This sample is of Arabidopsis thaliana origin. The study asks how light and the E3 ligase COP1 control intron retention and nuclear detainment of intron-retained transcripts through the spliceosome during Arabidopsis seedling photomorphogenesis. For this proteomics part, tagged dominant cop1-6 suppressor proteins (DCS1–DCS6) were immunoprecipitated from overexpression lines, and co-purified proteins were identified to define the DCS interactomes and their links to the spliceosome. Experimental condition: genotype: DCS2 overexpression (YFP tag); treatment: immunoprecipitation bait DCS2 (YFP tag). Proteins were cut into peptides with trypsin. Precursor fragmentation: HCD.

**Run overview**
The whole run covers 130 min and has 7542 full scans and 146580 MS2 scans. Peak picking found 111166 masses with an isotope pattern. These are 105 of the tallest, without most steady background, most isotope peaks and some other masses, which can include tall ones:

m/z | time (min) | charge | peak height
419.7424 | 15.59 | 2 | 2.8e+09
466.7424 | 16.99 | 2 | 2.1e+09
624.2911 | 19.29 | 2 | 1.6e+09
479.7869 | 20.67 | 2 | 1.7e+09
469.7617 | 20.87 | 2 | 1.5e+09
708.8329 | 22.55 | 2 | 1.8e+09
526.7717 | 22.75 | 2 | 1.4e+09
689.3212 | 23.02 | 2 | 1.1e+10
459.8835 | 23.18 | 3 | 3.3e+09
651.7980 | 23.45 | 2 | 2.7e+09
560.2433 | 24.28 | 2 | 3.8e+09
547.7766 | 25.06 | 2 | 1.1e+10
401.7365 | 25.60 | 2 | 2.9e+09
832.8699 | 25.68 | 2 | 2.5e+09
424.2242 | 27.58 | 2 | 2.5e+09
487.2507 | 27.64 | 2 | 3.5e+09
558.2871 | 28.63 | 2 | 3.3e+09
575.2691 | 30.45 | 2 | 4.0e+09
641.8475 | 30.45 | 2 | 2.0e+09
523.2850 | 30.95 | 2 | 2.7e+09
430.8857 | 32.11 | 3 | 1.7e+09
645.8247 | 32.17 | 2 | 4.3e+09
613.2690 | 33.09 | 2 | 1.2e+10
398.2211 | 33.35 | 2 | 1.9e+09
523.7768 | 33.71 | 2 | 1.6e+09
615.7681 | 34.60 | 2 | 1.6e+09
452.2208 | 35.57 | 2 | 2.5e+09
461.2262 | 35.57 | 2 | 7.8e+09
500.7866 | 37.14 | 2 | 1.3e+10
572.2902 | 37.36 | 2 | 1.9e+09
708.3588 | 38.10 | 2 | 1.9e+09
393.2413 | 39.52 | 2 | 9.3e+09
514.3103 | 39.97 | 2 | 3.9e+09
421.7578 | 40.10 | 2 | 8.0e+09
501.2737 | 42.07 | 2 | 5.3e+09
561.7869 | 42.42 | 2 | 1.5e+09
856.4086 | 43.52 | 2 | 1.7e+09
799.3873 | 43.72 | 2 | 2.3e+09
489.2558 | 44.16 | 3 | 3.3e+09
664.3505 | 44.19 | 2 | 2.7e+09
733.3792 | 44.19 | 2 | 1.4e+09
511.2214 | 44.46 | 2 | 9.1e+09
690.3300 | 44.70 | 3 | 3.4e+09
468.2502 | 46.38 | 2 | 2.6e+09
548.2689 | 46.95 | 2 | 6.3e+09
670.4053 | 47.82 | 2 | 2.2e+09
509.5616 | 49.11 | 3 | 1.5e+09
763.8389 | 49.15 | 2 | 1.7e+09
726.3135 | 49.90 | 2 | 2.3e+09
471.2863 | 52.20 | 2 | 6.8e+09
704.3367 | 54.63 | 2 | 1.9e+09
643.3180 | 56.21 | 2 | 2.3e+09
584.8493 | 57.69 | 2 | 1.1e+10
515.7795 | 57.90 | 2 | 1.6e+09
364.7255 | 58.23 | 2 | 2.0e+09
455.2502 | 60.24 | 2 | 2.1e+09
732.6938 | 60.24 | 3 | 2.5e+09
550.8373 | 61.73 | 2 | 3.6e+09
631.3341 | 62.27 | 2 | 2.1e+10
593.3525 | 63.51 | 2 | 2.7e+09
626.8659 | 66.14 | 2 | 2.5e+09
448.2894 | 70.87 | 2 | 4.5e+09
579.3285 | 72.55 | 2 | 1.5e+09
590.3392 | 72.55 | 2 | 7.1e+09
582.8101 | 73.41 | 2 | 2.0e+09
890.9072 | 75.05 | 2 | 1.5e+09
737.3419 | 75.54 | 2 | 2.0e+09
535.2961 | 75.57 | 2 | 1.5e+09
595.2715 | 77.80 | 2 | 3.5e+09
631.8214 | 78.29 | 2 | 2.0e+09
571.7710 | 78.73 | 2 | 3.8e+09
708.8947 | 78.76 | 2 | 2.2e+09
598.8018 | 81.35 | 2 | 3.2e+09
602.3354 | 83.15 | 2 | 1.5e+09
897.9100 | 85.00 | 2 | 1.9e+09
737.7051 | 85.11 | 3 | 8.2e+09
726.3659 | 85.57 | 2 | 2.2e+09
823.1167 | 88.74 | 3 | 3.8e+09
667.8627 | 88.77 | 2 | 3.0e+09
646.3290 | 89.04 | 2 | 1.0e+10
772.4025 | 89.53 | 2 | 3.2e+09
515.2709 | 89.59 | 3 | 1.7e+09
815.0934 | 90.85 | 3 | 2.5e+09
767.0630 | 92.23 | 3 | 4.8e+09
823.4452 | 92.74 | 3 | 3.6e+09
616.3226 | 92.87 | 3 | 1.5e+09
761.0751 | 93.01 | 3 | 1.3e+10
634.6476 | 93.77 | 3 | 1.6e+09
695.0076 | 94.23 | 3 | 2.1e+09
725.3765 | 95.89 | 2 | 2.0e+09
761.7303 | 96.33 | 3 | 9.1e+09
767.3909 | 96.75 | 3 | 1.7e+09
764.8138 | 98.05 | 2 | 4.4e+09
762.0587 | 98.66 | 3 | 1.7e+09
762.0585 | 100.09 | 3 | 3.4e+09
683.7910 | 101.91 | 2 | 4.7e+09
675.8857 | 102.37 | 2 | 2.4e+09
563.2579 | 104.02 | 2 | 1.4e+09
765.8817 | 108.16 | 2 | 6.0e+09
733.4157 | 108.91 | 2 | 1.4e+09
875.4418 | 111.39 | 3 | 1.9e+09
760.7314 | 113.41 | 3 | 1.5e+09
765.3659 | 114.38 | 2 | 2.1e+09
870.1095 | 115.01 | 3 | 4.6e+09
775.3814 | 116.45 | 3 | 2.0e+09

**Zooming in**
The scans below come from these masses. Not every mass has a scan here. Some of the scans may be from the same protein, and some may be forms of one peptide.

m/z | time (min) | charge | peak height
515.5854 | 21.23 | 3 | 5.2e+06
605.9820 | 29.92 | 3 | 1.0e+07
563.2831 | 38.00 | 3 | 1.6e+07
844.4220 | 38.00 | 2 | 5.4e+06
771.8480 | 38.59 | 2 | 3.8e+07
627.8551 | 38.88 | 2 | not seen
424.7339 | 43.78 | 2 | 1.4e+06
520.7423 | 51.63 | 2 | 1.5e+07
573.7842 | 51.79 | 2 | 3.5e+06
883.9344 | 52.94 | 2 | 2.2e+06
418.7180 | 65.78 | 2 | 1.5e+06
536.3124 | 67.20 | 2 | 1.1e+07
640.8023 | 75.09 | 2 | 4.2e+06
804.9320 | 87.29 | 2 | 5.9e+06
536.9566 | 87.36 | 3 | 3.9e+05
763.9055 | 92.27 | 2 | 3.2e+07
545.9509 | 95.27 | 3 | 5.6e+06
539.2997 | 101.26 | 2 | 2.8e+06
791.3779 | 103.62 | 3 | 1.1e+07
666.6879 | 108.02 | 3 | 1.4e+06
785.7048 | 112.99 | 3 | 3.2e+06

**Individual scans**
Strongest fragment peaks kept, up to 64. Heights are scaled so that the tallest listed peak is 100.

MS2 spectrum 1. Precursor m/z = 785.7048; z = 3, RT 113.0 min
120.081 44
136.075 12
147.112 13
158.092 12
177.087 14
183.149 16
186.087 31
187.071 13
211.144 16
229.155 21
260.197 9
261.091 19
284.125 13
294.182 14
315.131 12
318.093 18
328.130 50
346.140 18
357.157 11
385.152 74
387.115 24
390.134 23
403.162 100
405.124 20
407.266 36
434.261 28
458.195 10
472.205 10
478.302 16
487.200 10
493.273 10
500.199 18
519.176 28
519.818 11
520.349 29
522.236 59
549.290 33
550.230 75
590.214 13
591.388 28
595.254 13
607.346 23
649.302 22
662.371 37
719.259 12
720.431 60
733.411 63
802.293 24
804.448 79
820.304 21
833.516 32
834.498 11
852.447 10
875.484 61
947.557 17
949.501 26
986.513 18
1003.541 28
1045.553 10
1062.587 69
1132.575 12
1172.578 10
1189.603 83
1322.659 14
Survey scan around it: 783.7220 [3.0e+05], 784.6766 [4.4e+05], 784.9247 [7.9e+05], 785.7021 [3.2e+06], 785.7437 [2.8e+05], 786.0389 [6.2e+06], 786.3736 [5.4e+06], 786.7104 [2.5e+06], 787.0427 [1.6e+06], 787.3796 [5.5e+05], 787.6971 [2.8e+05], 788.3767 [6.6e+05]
Best candidate: [-17.0265]-QFSGFVSDDSIGEQAAALDSSLK (0.99)
Source protein: hypothetical protein (AXX17_At1g17890, A0A178W6J0)
Annotation: 120.081 -> immonium F; 147.112 -> y1; 187.071 -> int GE; 260.197 -> y2; 315.131 -> int GEQ; 318.093 -> int SDD; 328.130 -> b3-18; 346.140 -> b3; 385.152 -> b4-18; 403.162 -> b4; 405.124 -> int SDDS; 434.261 -> y4; 493.273 -> y10-18^2; 522.236 -> a5; 549.290 -> y5; 550.230 -> b5; 649.302 -> b6; 662.371 -> y6; 733.411 -> y7; 804.448 -> y8; 875.484 -> y9; 986.513 -> y10-17; 1003.541 -> y10; 1132.575 -> y11; 1172.578 -> y12-17; 1189.603 -> y12

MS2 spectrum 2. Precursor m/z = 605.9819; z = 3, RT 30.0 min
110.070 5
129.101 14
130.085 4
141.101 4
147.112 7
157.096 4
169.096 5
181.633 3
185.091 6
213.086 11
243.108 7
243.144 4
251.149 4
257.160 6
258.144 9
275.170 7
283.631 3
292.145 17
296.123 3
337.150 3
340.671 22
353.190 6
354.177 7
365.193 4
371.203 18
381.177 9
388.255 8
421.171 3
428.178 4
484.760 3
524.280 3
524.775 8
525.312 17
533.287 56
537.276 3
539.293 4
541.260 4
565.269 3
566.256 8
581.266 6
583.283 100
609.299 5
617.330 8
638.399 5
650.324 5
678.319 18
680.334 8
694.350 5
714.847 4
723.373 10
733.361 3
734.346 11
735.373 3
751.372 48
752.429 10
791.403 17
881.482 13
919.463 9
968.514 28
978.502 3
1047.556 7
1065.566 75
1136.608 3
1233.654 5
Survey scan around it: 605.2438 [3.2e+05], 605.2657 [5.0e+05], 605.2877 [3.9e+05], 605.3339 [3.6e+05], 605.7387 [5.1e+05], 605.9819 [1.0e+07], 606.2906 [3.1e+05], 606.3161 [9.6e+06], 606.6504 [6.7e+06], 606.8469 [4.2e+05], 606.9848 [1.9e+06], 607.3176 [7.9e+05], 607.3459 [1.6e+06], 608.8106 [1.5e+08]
Best candidate: KNQPDPAPSENLHIQK (0.99)
Source protein: hypothetical protein (AXX17_At1g17890, A0A178W6J0)
Annotation: 110.070 -> immonium H; 129.101 -> y1-18; 130.085 -> y1-17; 141.101 -> int PA-28; 147.112 -> y1; 157.096 -> int PS-28; 169.096 -> int PA; 185.091 -> int PS; 213.086 -> int PD; 243.108 -> int NQ; 243.144 -> b2; 251.149 -> int LH; 257.160 -> y2-18; 258.144 -> y2-17; 275.170 -> y2; 283.631 -> b5-17^2; 292.145 -> b5^2; 340.671 -> b6^2; 353.190 -> b3-18; 354.177 -> b3-17; 365.193 -> int NLH; 371.203 -> b3; 381.177 -> int PDPA; 388.255 -> y3; 428.178 -> int PSEN; 484.760 -> y8^2; 524.280 -> y9-18^2; 524.775 -> y9-17^2; 525.312 -> y4; 533.287 -> y9^2; 541.260 -> int PSENL; 565.269 -> b5-18; 566.256 -> b5-17; 581.266 -> b11-17^2; 583.283 -> b5; 617.330 -> y11^2; 638.399 -> y5; 678.319 -> int PSENLH; 680.334 -> b6; 714.847 -> b13^2; 723.373 -> y13^2; 733.361 -> b7-18; 734.346 -> b7-17; 751.372 -> b7; 881.482 -> y7; 968.514 -> y8; 1047.556 -> y9-18; 1065.566 -> y9; 1136.608 -> y10; 1233.654 -> y11

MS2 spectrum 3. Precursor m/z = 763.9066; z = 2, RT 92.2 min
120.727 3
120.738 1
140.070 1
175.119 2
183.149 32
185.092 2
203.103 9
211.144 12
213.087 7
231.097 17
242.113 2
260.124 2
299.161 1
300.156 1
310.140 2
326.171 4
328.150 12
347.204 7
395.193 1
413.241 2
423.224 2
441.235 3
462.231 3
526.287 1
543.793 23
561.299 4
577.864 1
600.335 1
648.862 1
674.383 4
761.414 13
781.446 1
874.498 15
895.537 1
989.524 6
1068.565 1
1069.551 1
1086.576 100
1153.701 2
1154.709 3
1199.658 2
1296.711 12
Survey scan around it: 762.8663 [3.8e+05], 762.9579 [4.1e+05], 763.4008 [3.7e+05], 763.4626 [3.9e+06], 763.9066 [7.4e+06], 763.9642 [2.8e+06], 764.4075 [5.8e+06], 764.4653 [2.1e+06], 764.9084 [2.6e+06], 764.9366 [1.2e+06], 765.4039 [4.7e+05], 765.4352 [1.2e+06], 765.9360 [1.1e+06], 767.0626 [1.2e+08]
Best candidate: TEPIPDISLVDATR (0.99)
Source protein: hypothetical protein (AXX17_At1g17890, A0A178W6J0)
Annotation: 175.119 -> y1; 183.149 -> int PI-28; 203.103 -> a2; 211.144 -> int PI; 213.087 -> b2-18; 231.097 -> b2; 300.156 -> a3; 310.140 -> b3-18; 326.171 -> int IPD; 328.150 -> b3; 347.204 -> y3; 413.241 -> a4; 423.224 -> b4-18; 441.235 -> b4; 462.231 -> y4; 526.287 -> int PDISL; 543.793 -> y10^2; 561.299 -> y5; 600.335 -> y11^2; 648.862 -> y12^2; 674.383 -> y6; 761.414 -> y7; 874.498 -> y8; 989.524 -> y9; 1068.565 -> y10-18; 1069.551 -> y10-17; 1086.576 -> y10; 1199.658 -> y11; 1296.711 -> y12

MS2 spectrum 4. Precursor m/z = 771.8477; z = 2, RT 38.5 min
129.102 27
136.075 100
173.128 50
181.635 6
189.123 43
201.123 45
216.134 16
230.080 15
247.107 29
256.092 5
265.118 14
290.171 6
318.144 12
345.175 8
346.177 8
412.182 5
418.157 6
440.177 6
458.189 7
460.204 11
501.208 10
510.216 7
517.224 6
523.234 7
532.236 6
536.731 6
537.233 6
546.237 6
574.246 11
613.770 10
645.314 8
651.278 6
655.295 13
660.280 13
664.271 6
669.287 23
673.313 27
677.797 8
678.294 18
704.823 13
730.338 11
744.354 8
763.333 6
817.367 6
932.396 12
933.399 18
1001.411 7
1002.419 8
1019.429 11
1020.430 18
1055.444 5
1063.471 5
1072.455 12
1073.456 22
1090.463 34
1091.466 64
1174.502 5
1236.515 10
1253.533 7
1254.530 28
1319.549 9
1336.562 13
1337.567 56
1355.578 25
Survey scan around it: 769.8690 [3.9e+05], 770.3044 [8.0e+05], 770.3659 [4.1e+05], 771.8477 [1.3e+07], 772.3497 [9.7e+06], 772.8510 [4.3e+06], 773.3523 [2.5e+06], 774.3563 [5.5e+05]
Best candidate: SKEDGGVGSDSAYTVA (0.99)
Source protein: hypothetical protein (AXX17_At1g17890, A0A178W6J0)
Annotation: 136.075 -> immonium Y; 173.128 -> int TV-28; 189.123 -> y2; 201.123 -> int TV; 216.134 -> b2; 247.107 -> int YT-18; 265.118 -> int YT; 290.171 -> y3; 345.175 -> b3; 458.189 -> b10-17^2; 460.204 -> b4; 501.208 -> b11-18^2; 510.216 -> b11^2; 517.224 -> b5; 536.731 -> b12-18^2; 537.233 -> b12-18^2 isotope; 574.246 -> b6; 673.313 -> b7; 677.797 -> b14^2; 730.338 -> b8; 763.333 -> prec-17^2; 817.367 -> b9; 932.396 -> b10; 1001.411 -> b11-18; 1002.419 -> b11-18 isotope; 1019.429 -> b11; 1072.455 -> b12-18; 1090.463 -> b12; 1253.533 -> b13; 1336.562 -> b14-18

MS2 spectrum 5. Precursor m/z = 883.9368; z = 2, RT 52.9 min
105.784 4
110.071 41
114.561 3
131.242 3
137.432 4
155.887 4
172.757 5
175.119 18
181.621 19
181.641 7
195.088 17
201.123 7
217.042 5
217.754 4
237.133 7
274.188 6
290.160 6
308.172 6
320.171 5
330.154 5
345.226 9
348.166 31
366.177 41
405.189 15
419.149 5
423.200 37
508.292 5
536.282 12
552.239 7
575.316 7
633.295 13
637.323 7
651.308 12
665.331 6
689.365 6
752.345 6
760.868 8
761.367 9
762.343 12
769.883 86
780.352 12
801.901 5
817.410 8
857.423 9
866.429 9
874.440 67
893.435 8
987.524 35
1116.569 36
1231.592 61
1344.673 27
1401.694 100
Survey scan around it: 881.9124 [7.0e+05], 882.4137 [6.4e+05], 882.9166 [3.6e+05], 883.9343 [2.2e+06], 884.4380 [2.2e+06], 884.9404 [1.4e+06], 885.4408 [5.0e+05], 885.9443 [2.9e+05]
Best candidate: EVHGLDEIGQNTEAVR (0.99)
Source protein: Nucleolar protein 56 (AT9943_LOCUS4049, A0A7G2E185)
Annotation: 110.071 -> immonium H; 175.119 -> y1; 195.088 -> int HG; 201.123 -> a2; 237.133 -> int VH; 274.188 -> y2; 308.172 -> int HGL; 345.226 -> y3; 348.166 -> b3-18; 366.177 -> b3; 405.189 -> b4-18; 423.200 -> b4; 508.292 -> a5; 536.282 -> b5; 575.316 -> y5; 633.295 -> b6-18; 651.308 -> b6; 689.365 -> y6; 760.868 -> y14-18^2; 761.367 -> y14-17^2; 762.343 -> b7-18; 769.883 -> y14^2; 780.352 -> b7; 817.410 -> y7; 857.423 -> y8-17; 874.440 -> y8; 893.435 -> b8; 987.524 -> y9; 1116.569 -> y10; 1231.592 -> y11; 1344.673 -> y12; 1401.694 -> y13

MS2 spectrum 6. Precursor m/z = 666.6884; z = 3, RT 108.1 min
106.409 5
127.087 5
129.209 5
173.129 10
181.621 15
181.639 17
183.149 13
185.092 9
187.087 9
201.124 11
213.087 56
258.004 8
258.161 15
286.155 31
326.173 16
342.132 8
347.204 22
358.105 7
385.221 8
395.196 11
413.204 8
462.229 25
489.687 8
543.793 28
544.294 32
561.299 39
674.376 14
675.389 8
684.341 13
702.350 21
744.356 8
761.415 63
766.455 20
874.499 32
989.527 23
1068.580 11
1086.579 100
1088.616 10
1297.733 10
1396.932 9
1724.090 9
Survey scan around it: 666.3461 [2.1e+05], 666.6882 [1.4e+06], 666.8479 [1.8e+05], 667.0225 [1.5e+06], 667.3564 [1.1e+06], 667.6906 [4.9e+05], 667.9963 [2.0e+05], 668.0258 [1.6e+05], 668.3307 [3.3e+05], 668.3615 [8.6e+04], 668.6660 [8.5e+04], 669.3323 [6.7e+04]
Compared with scan 3, this peptide measures about 471.24 Da heavier. Shared peaks include scan 3's y3, y4, y5, y7, y8, y9, y10 and y10^2. Moved by the same mass: that scan's b2 to 702.350 (b6 here).
Best candidate: VWVSTEPIPDISLVDATR (0.99)
Source protein: hypothetical protein (AXX17_At1g17890, A0A178W6J0)
Annotation: 173.129 -> int IS-28; 185.092 -> int PD-28; 201.124 -> int IS; 213.087 -> int PD; 258.161 -> a2; 286.155 -> b2; 326.173 -> int IPD; 347.204 -> y3; 385.221 -> b3; 413.204 -> int PDIS; 462.229 -> y4; 543.793 -> y10^2; 544.294 -> y10^2 isotope; 561.299 -> y5; 684.341 -> b6-18; 702.350 -> b6; 761.415 -> y7; 874.499 -> y8; 989.527 -> y9; 1086.579 -> y10

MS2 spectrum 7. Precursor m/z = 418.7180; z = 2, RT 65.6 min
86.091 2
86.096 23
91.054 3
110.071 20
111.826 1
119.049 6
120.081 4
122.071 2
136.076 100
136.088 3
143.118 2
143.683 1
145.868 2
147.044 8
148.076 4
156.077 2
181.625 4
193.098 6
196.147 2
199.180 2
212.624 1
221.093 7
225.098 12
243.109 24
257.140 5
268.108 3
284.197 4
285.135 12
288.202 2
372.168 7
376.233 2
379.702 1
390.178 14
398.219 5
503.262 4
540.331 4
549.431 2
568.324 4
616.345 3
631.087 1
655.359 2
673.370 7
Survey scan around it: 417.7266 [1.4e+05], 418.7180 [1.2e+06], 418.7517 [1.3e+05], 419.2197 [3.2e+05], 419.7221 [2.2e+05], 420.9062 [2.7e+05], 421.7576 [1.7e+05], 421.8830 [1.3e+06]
Best candidate: YGLIFHS (0.99)
Source protein: Nucleolar protein 56 (AT9943_LOCUS4049, A0A7G2E185)
Annotation: 86.096 -> immonium L/I; 110.071 -> immonium H; 120.081 -> immonium F; 136.076 -> immonium Y; 193.098 -> a2; 221.093 -> b2; 225.098 -> y2-18; 243.109 -> y2; 257.140 -> int FH-28; 284.197 -> int GLI; 285.135 -> int FH; 372.168 -> y3-18; 390.178 -> y3; 398.219 -> int IFH; 503.262 -> y4; 616.345 -> y5; 655.359 -> y6-18; 673.370 -> y6

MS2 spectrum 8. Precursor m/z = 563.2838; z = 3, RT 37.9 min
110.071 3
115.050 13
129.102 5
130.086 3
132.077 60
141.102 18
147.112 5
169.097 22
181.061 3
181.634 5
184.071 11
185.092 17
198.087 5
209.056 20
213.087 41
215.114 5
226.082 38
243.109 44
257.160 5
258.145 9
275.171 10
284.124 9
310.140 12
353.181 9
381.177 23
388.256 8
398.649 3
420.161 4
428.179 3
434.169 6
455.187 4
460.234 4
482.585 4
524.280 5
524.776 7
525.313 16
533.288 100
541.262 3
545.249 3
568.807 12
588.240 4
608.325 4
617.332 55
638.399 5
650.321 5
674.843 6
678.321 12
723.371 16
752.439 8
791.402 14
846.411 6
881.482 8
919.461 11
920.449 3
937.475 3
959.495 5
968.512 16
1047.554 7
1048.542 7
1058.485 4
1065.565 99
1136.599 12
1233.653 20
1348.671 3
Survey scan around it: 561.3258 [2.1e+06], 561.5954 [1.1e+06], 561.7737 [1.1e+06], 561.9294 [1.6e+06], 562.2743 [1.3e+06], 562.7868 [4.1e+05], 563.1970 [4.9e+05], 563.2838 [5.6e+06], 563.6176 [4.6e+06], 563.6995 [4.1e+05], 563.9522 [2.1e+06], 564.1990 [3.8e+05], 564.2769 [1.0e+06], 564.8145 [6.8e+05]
Compared with scan 2, the neutral mass is about 128.09 Da lighter. Shared peaks include scan 2's y7, y8, y9, y9^2, y10, y11, y11^2 and y13^2. Moved by the same mass: scan 2's b3 to 243.109 (b2 here), b5 to 455.187 (b4 here).
Best candidate: NQPDPAPSENLHIQK (0.99)
Source protein: hypothetical protein (AXX17_At1g17890, A0A178W6J0)
Annotation: 110.071 -> immonium H; 129.102 -> y1-18; 130.086 -> y1-17; 141.102 -> int PA-28; 147.112 -> y1; 169.097 -> int PA; 185.092 -> int PS; 213.087 -> int PD; 215.114 -> a2; 226.082 -> b2-17; 243.109 -> b2; 257.160 -> y2-18; 258.145 -> y2-17; 275.171 -> y2; 284.124 -> int DPA; 310.140 -> int PDP; 353.181 -> int PAPS; 381.177 -> int PDPA; 388.256 -> y3; 428.179 -> int PSEN; 455.187 -> b4; 482.585 -> y13^3; 524.280 -> y9-18^2; 524.776 -> y9-17^2; 525.313 -> y4; 533.288 -> y9^2; 541.262 -> int PSENL; 568.807 -> y10^2; 608.325 -> y11-18^2; 617.332 -> y11^2; 638.399 -> y5; 674.843 -> y12^2; 678.321 -> int PSENLH; 723.371 -> y13^2; 752.439 -> y6; 881.482 -> y7; 968.512 -> y8; 1047.554 -> y9-18; 1048.542 -> y9-17; 1065.565 -> y9; 1136.599 -> y10; 1233.653 -> y11; 1348.671 -> y12

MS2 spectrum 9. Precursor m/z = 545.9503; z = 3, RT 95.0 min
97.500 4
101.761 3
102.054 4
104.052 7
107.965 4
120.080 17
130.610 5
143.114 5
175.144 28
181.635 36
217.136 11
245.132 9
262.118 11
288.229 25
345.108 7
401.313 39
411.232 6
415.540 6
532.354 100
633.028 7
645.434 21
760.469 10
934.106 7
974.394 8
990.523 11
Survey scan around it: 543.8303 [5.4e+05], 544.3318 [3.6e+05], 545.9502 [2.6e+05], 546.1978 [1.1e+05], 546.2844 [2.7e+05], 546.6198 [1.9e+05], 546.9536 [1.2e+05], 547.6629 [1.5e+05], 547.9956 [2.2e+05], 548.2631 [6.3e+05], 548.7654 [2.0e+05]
Best candidate: unassigned

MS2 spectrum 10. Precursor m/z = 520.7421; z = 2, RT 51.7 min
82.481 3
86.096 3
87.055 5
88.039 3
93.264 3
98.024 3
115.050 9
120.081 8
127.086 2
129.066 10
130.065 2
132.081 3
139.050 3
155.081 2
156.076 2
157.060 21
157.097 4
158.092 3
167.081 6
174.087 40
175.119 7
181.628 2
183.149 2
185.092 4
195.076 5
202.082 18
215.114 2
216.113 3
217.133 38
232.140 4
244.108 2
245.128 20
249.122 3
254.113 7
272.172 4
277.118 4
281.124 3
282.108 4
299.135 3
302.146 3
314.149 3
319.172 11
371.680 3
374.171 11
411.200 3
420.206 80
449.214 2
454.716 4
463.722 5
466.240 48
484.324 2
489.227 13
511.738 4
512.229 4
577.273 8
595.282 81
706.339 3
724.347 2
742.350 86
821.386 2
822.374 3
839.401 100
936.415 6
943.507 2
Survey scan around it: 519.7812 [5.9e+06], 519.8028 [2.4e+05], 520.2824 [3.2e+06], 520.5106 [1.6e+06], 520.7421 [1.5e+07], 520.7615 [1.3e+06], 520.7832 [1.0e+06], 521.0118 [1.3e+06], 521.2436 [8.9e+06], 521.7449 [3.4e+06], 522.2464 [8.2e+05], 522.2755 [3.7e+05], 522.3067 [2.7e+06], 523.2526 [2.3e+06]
Best candidate: NSPFEFSGR (0.99)
Source protein: hypothetical protein (AXX17_At1g17890, A0A178W6J0)
Annotation: 87.055 -> a1; 120.081 -> immonium F; 157.097 -> int SP-28; 158.092 -> y1-17; 167.081 -> int SP-18; 174.087 -> a2; 175.119 -> y1; 185.092 -> int SP; 202.082 -> b2; 215.114 -> y2-17; 217.133 -> int PF-28; 232.140 -> y2; 245.128 -> int PF; 249.122 -> int FE-28; 277.118 -> int FE; 281.124 -> b3-18; 282.108 -> b3-17; 299.135 -> b3; 302.146 -> y3-17; 319.172 -> y3; 371.680 -> y6^2; 374.171 -> int PFE; 411.200 -> y7-18^2; 420.206 -> y7^2; 449.214 -> y4-17; 454.716 -> y8-18^2; 463.722 -> y8^2; 466.240 -> y4; 511.738 -> prec-18^2; 512.229 -> prec-17^2; 577.273 -> y5-18; 595.282 -> y5; 724.347 -> y6-18; 742.350 -> y6; 821.386 -> y7-18; 822.374 -> y7-17; 839.401 -> y7

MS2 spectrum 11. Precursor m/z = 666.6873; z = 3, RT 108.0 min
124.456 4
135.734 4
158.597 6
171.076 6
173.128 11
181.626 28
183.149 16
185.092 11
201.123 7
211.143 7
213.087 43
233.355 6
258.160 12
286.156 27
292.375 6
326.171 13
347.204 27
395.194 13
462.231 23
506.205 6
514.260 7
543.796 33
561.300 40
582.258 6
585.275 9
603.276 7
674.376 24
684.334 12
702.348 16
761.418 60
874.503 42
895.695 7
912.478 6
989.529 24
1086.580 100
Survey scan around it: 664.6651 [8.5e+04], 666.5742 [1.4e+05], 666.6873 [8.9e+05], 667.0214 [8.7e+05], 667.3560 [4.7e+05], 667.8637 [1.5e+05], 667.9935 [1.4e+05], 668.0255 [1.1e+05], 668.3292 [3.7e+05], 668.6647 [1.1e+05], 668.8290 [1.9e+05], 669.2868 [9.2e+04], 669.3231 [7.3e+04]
The same precursor as scan 6 and at about the same time. Shared peaks include scan 6's y3, y4, y5, y7, y8, y9, y10 and y10^2.
Best candidate: VWVSTEPIPDISLVDATR (0.99)
Source protein: hypothetical protein (AXX17_At1g17890, A0A178W6J0)
Annotation: 173.128 -> int IS-28; 183.149 -> int PI-28; 185.092 -> int PD-28; 201.123 -> int IS; 211.143 -> int PI; 213.087 -> int PD; 258.160 -> a2; 286.156 -> b2; 326.171 -> int IPD; 347.204 -> y3; 462.231 -> y4; 543.796 -> y10^2; 561.300 -> y5; 684.334 -> b6-18; 702.348 -> b6; 761.418 -> y7; 874.503 -> y8; 912.478 -> b8; 989.529 -> y9; 1086.580 -> y10

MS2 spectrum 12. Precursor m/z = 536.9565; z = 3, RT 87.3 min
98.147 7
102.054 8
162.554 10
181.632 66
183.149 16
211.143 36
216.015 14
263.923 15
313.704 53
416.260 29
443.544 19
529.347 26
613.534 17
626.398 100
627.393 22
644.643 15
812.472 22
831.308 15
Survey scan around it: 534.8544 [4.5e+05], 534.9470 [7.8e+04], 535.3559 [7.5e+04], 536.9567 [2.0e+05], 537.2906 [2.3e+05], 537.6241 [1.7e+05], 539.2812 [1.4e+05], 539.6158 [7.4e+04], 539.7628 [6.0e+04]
Best candidate: VPGVDDLTGEPLIQR (0.90)
Source protein: Adenylate kinase 3 (ADK2, Q9FK35)
Annotation: 102.054 -> immonium E; 183.149 -> int PL-28; 211.143 -> int PL; 313.704 -> y5^2; 416.260 -> y3; 529.347 -> y4; 626.398 -> y5; 812.472 -> y7

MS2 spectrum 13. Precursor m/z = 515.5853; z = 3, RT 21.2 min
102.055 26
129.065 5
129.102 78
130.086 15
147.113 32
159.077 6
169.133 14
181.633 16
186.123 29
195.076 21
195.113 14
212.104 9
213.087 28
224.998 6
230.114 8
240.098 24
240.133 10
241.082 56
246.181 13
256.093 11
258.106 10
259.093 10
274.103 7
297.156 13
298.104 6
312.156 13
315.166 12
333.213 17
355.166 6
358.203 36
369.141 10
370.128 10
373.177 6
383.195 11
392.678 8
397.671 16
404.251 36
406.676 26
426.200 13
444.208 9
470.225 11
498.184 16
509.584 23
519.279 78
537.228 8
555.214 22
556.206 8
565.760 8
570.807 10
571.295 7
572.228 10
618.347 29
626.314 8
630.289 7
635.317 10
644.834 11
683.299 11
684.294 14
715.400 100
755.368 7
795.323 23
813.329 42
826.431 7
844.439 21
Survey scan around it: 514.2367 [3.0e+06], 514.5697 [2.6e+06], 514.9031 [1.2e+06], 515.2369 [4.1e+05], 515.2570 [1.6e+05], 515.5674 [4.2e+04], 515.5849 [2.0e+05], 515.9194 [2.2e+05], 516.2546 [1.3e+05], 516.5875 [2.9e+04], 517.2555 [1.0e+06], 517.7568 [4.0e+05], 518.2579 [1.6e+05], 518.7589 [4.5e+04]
Best candidate: QEEEGKEPVDASVK (0.99)
Source protein: a variant or close relative of Nucleolar protein 56 (AT9943_LOCUS4049, A0A7G2E185)
Annotation: 102.055 -> immonium E; 129.102 -> y1-18; 130.086 -> y1-17; 147.113 -> y1; 159.077 -> int AS; 186.123 -> int GK; 230.114 -> a2; 240.098 -> b2-18; 241.082 -> b2-17; 246.181 -> y2; 256.093 -> int DAS-18; 258.106 -> b2; 259.093 -> int EE; 274.103 -> int DAS; 297.156 -> int EGK-18; 312.156 -> int PVD; 315.166 -> int EGK; 333.213 -> y3; 358.203 -> y7^2; 369.141 -> b3-18; 370.128 -> b3-17; 383.195 -> int PVDA; 404.251 -> y4; 406.676 -> b7-18^2; 444.208 -> int EEGK; 470.225 -> int PVDAS; 498.184 -> b4-18; 509.584 -> prec-18^3; 519.279 -> y5; 571.295 -> y11-17^2; 618.347 -> y6; 635.317 -> y12-18^2; 683.299 -> b6-18; 715.400 -> y7; 813.329 -> b7-17; 826.431 -> y8-18; 844.439 -> y8

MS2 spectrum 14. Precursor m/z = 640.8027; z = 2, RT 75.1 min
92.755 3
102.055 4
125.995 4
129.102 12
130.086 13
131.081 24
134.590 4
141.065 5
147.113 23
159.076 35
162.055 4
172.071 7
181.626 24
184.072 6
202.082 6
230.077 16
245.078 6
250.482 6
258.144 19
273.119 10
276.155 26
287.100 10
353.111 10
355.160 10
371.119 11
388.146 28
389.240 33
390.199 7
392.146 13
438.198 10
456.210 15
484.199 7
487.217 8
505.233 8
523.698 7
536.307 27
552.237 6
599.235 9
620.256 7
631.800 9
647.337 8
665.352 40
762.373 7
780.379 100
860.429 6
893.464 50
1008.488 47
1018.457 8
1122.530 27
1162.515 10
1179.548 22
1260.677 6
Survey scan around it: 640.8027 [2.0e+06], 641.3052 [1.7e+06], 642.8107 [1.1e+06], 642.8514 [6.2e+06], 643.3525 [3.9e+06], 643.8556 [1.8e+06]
Best candidate: TGNDLDEFLEK (0.99)
Source protein: Cytochrome P450 71A21 (CYP71A21, Q9STL2) (or a close relative)
Annotation: 102.055 -> immonium E; 129.102 -> y1-18; 130.086 -> y1-17; 131.081 -> a2; 141.065 -> b2-18; 147.113 -> y1; 159.076 -> b2; 172.071 -> int GN; 202.082 -> int ND-28; 230.077 -> int ND; 245.078 -> int DE; 258.144 -> y2-18; 273.119 -> b3; 276.155 -> y2; 287.100 -> int GND; 371.119 -> b4-17; 388.146 -> b4; 389.240 -> y3; 390.199 -> int EFL; 392.146 -> int DEF; 484.199 -> b5-17; 505.233 -> int LDEF; 536.307 -> y4; 599.235 -> b6-17; 631.800 -> prec-18^2; 647.337 -> y5-18; 665.352 -> y5; 762.373 -> y6-18; 780.379 -> y6; 893.464 -> y7; 1008.488 -> y8; 1122.530 -> y9; 1162.515 -> y10-17; 1179.548 -> y10

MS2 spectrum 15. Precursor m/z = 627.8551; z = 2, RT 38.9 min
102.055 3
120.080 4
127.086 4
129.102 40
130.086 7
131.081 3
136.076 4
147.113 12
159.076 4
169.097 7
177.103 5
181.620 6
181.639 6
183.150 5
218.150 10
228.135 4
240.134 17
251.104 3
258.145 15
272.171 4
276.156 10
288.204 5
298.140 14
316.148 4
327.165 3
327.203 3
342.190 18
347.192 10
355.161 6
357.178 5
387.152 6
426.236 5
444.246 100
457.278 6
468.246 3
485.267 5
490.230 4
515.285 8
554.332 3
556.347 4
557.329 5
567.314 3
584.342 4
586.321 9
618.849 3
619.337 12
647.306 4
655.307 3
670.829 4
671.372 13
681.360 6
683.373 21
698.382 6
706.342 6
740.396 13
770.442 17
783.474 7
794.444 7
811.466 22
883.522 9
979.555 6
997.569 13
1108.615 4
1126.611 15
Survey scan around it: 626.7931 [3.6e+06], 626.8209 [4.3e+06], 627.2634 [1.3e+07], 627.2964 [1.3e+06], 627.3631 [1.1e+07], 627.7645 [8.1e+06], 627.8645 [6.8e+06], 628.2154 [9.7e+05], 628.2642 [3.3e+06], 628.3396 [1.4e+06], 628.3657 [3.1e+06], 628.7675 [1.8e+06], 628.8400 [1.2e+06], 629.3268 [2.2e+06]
Best candidate: KENLVNIPAEK (0.99)
Source protein: Adenylate kinase 3 (ADK2, Q9FK35)
Annotation: 102.055 -> immonium E; 129.102 -> y1-18; 130.086 -> y1-17; 147.113 -> y1; 169.097 -> int PA; 228.135 -> int NL; 240.134 -> b2-18; 258.145 -> b2; 276.156 -> y2; 298.140 -> int PAE; 327.203 -> int NLV; 347.192 -> y3; 355.161 -> b3-17; 357.178 -> int ENL; 426.236 -> y4-18; 444.246 -> y4; 457.278 -> a4; 468.246 -> b4-17; 485.267 -> b4; 556.347 -> a5; 557.329 -> y5; 567.314 -> b5-17; 584.342 -> b5; 618.849 -> prec-18^2; 619.337 -> prec-17^2; 671.372 -> y6; 681.360 -> b6-17; 698.382 -> b6; 770.442 -> y7; 783.474 -> a7; 794.444 -> b7-17; 811.466 -> b7; 883.522 -> y8; 979.555 -> b9; 997.569 -> y9; 1126.611 -> y10
Likely also present: FKDYTPSSDTGPAAPEAK, 3+, precursor 627.97. Ions: 218.150 -> y2; 515.285 -> y5; 586.321 -> y6; 655.307 -> b5; 683.373 -> y7; 740.396 -> y8

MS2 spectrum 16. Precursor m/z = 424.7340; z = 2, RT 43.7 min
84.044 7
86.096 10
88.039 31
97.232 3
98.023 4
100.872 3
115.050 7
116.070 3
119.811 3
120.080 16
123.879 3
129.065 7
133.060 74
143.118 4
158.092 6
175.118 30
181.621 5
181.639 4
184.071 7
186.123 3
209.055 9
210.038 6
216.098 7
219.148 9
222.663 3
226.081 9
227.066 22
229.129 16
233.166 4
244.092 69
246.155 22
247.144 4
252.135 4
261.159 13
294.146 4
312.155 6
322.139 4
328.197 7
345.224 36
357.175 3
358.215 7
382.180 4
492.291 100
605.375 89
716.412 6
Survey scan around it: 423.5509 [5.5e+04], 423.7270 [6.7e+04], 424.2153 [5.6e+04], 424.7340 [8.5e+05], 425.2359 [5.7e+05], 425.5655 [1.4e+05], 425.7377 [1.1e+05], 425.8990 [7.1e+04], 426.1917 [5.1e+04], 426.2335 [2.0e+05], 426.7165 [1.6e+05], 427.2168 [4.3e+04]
Best candidate: DQLFVAR (0.99)
Source protein: Probable galacturonosyltransferase 7 (GAUT7, Q9ZVI7)
Annotation: 84.044 -> immonium Q-17; 86.096 -> immonium L/I; 88.039 -> a1; 120.080 -> immonium F; 158.092 -> y1-17; 175.118 -> y1; 216.098 -> a2; 219.148 -> int FV-28; 226.081 -> b2-18; 227.066 -> b2-17; 229.129 -> y2-17; 233.166 -> int LF-28; 244.092 -> b2; 246.155 -> y2; 247.144 -> int FV; 261.159 -> int LF; 328.197 -> y3-17; 345.224 -> y3; 357.175 -> b3; 492.291 -> y4; 605.375 -> y5; 716.412 -> y6-17

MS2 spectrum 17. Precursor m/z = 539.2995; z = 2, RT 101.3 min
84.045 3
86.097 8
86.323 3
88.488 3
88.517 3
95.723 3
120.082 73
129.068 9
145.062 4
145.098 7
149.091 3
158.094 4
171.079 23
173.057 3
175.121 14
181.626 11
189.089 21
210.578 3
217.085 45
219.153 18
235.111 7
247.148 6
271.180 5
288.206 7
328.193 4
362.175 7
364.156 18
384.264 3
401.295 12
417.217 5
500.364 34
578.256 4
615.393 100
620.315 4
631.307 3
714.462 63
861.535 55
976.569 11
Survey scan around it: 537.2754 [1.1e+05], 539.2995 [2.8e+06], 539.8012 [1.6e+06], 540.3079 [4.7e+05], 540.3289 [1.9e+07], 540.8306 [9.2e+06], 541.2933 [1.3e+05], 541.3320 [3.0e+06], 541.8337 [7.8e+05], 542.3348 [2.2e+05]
Best candidate: TDFVDVLLR (0.99)
Source protein: Cytochrome P450 71A21 (CYP71A21, Q9STL2) (or a close relative)
Annotation: 86.097 -> immonium L/I; 120.082 -> immonium F; 158.094 -> y1-17; 175.121 -> y1; 189.089 -> a2; 217.085 -> b2; 219.153 -> int FV-28; 247.148 -> int FV; 271.180 -> y2-17; 288.206 -> y2; 328.193 -> int DVL; 362.175 -> int DFV; 364.156 -> b3; 384.264 -> y3-17; 401.295 -> y3; 500.364 -> y4; 578.256 -> b5; 615.393 -> y5; 714.462 -> y6; 861.535 -> y7; 976.569 -> y8

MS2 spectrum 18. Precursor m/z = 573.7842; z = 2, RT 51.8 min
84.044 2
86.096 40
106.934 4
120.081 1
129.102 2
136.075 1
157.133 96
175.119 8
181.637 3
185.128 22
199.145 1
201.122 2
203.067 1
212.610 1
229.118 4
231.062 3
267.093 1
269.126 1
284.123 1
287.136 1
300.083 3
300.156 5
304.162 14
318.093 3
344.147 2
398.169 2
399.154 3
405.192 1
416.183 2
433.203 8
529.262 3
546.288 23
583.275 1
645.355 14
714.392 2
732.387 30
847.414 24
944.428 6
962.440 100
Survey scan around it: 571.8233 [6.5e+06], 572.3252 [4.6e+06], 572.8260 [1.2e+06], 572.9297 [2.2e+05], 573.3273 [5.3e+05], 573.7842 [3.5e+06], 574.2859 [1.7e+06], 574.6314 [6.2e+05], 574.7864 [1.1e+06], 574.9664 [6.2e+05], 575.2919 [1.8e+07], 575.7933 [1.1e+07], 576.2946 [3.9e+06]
Best candidate: AIDDSVLEER (0.99)
Source protein: Adenylate kinase 3 (ADK2, Q9FK35)
Annotation: 84.044 -> immonium E-18; 86.096 -> immonium L/I; 157.133 -> a2; 175.119 -> y1; 185.128 -> b2; 201.122 -> int ID-28; 203.067 -> int DS; 229.118 -> int ID; 231.062 -> int DD; 287.136 -> y2-17; 300.083 -> int DDS-18; 300.156 -> b3; 304.162 -> y2; 318.093 -> int DDS; 344.147 -> int IDD; 433.203 -> y3; 529.262 -> y4-17; 546.288 -> y4; 583.275 -> b6-18; 645.355 -> y5; 732.387 -> y6; 847.414 -> y7; 944.428 -> y8-18; 962.440 -> y8

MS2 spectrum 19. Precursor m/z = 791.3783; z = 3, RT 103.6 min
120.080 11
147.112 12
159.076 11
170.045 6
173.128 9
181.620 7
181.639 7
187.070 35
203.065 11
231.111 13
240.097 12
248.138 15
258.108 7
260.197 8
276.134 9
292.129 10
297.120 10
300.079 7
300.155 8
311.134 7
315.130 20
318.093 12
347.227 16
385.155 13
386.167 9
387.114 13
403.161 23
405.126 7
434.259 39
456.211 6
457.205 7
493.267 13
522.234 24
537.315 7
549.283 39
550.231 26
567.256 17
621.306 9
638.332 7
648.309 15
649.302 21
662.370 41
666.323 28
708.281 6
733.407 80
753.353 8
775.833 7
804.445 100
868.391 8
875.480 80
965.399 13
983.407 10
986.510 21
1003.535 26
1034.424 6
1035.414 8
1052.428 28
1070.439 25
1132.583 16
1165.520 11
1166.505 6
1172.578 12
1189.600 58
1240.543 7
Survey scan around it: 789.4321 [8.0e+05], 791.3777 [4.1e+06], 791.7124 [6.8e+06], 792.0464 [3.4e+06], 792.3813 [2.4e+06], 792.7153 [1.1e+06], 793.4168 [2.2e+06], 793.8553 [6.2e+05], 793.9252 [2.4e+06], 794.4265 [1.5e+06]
Against scan 1, the neutral mass is about 17.02 Da heavier. The peaks in common include scan 1's y5, y6, y7, y8, y9, y10, y11 and y12. Moved by the same mass: that scan's b5 to 567.256, b6 to 666.323.
Best candidate: QFSGFVSDDSIGEQAAALDSSLK (0.99)
Source protein: hypothetical protein (AXX17_At1g17890, A0A178W6J0)
Annotation: 120.080 -> immonium F; 147.112 -> y1; 159.076 -> int GE-28; 187.070 -> int GE; 203.065 -> int SD; 240.097 -> int EQ-18; 248.138 -> a2; 258.108 -> int EQ; 260.197 -> y2; 276.134 -> b2; 292.129 -> int FSG; 297.120 -> int GEQ-18; 300.079 -> int SDD-18; 300.155 -> int IGE; 315.130 -> int GEQ; 318.093 -> int SDD; 347.227 -> y3; 386.167 -> int GEQA; 403.161 -> b4-17; 405.126 -> int SDDS; 434.259 -> y4; 493.267 -> y10-18^2; 549.283 -> y5; 550.231 -> b5-17; 567.256 -> b5; 638.332 -> a6; 648.309 -> b6-18; 649.302 -> b6-17; 662.370 -> y6; 666.323 -> b6; 733.407 -> y7; 753.353 -> b7; 804.445 -> y8; 875.480 -> y9; 965.399 -> b9-18; 983.407 -> b9; 986.510 -> y10-17; 1003.535 -> y10; 1052.428 -> b10-18; 1070.439 -> b10; 1132.583 -> y11; 1165.520 -> b11-18; 1166.505 -> b11-17; 1172.578 -> y12-17; 1189.600 -> y12; 1240.543 -> b12

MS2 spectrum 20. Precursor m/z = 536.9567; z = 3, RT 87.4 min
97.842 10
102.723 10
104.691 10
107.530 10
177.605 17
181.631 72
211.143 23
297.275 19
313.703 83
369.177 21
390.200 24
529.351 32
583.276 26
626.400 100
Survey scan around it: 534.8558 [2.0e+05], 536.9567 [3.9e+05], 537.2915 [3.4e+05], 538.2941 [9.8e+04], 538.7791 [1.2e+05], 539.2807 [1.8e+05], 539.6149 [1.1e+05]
Same precursor as scan 12 and at about the same time. Recurring here: that scan's y4, y5 and y5^2.
Best candidate: VPGVDDLTGEPLIQR (0.60)
Source protein: Adenylate kinase 3 (ADK2, Q9FK35), if the peptide is right
Annotation: 211.143 -> int PL; 313.703 -> y5^2; 369.177 -> int PGVD; 529.351 -> y4; 583.276 -> b6; 626.400 -> y5

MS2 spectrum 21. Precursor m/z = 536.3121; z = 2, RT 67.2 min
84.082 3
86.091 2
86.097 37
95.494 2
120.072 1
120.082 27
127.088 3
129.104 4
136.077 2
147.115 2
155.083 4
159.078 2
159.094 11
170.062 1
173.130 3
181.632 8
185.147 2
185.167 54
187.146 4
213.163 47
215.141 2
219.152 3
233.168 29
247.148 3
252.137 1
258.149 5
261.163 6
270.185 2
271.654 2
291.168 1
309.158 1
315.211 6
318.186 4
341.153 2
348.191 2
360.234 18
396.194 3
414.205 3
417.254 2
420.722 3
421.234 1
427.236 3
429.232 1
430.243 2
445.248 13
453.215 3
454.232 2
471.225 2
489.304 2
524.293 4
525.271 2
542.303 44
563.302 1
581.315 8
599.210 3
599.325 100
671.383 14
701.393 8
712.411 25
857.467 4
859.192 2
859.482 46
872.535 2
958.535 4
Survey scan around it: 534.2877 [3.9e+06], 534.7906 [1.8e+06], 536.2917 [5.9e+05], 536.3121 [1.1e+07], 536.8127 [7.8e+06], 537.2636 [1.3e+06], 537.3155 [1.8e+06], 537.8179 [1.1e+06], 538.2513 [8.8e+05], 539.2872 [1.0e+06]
Best candidate: LVFIGPPGSGK (0.99)
Source protein: Adenylate kinase 3 (ADK2, Q9FK35)
Annotation: 84.082 -> immonium K-17; 86.097 -> immonium L/I; 120.082 -> immonium F; 127.088 -> int GP-28; 129.104 -> y1-18; 147.115 -> y1; 155.083 -> int GP; 185.167 -> a2; 213.163 -> b2; 219.152 -> int VF-28; 233.168 -> int FI-28; 247.148 -> int VF; 252.137 -> int GPP; 261.163 -> int FI; 271.654 -> y6^2; 291.168 -> y3; 309.158 -> int GPPG; 318.186 -> int FIG; 348.191 -> y4; 360.234 -> b3; 396.194 -> int PPGSG; 417.254 -> int VFIG; 421.234 -> y9-18^2; 427.236 -> y5-18; 430.243 -> y9^2; 445.248 -> y5; 524.293 -> y6-18; 525.271 -> y6-17; 542.303 -> y6; 581.315 -> y7-18; 599.325 -> y7; 712.411 -> y8; 859.482 -> y9

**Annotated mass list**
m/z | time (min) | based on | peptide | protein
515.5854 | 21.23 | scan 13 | QEEEGKEPVDASVK | a variant or close relative of Nucleolar protein 56 (A0A7G2E185)
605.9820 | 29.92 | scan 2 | KNQPDPAPSENLHIQK | hypothetical protein (A0A178W6J0)
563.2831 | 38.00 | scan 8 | NQPDPAPSENLHIQK | hypothetical protein (A0A178W6J0)
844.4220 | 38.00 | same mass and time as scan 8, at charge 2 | NQPDPAPSENLHIQK | hypothetical protein (A0A178W6J0)
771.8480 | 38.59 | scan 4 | SKEDGGVGSDSAYTVA | hypothetical protein (A0A178W6J0)
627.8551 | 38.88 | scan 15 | KENLVNIPAEK | ADK2
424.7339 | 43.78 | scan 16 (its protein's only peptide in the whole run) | DQLFVAR | GAUT7 (rests on one peptide)
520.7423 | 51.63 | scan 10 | NSPFEFSGR | hypothetical protein (A0A178W6J0)
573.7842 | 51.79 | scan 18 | AIDDSVLEER | ADK2
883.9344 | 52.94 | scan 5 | EVHGLDEIGQNTEAVR | Nucleolar protein 56 (A0A7G2E185)
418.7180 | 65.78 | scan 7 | YGLIFHS | Nucleolar protein 56 (A0A7G2E185)
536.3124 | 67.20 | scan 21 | LVFIGPPGSGK | ADK2
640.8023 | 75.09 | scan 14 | TGNDLDEFLEK | CYP71A21 (or a close relative)
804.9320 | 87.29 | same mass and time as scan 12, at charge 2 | VPGVDDLTGEPLIQR | ADK2
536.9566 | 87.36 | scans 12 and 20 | VPGVDDLTGEPLIQR | ADK2
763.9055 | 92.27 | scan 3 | TEPIPDISLVDATR | hypothetical protein (A0A178W6J0)
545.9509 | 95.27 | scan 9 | unknown | -
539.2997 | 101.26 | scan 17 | TDFVDVLLR | CYP71A21 (or a close relative)
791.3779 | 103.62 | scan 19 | QFSGFVSDDSIGEQAAALDSSLK | hypothetical protein (A0A178W6J0)
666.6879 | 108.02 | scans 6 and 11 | VWVSTEPIPDISLVDATR | hypothetical protein (A0A178W6J0)
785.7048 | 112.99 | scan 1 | [-17.0265]-QFSGFVSDDSIGEQAAALDSSLK | hypothetical protein (A0A178W6J0)

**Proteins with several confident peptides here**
- Scans 1, 2, 3, 4, 6, 8, 10, 11 and 19: 7 peptides of hypothetical protein (AXX17_At1g17890, A0A178W6J0). These scans cover residues 68-85, 136-151, 161-183, 194-209 and 212-220 of its 232 residues.
- Scans 5, 7 and 13: 3 peptides of Nucleolar protein 56 (AT9943_LOCUS4049, A0A7G2E185) or of its close relatives.
- Scans 12, 15, 18 and 21: 4 peptides of Adenylate kinase 3 (ADK2, Q9FK35). These scans cover residues 37-47, 148-157, 180-194 and 223-233 of its 248 residues. Scan 20 may belong here too.
- Scans 14 and 17: 2 peptides of Cytochrome P450 71A21 (CYP71A21, Q9STL2). These scans cover residues 235-245 and 258-266 of its 490 residues. Each could also come from a close relative.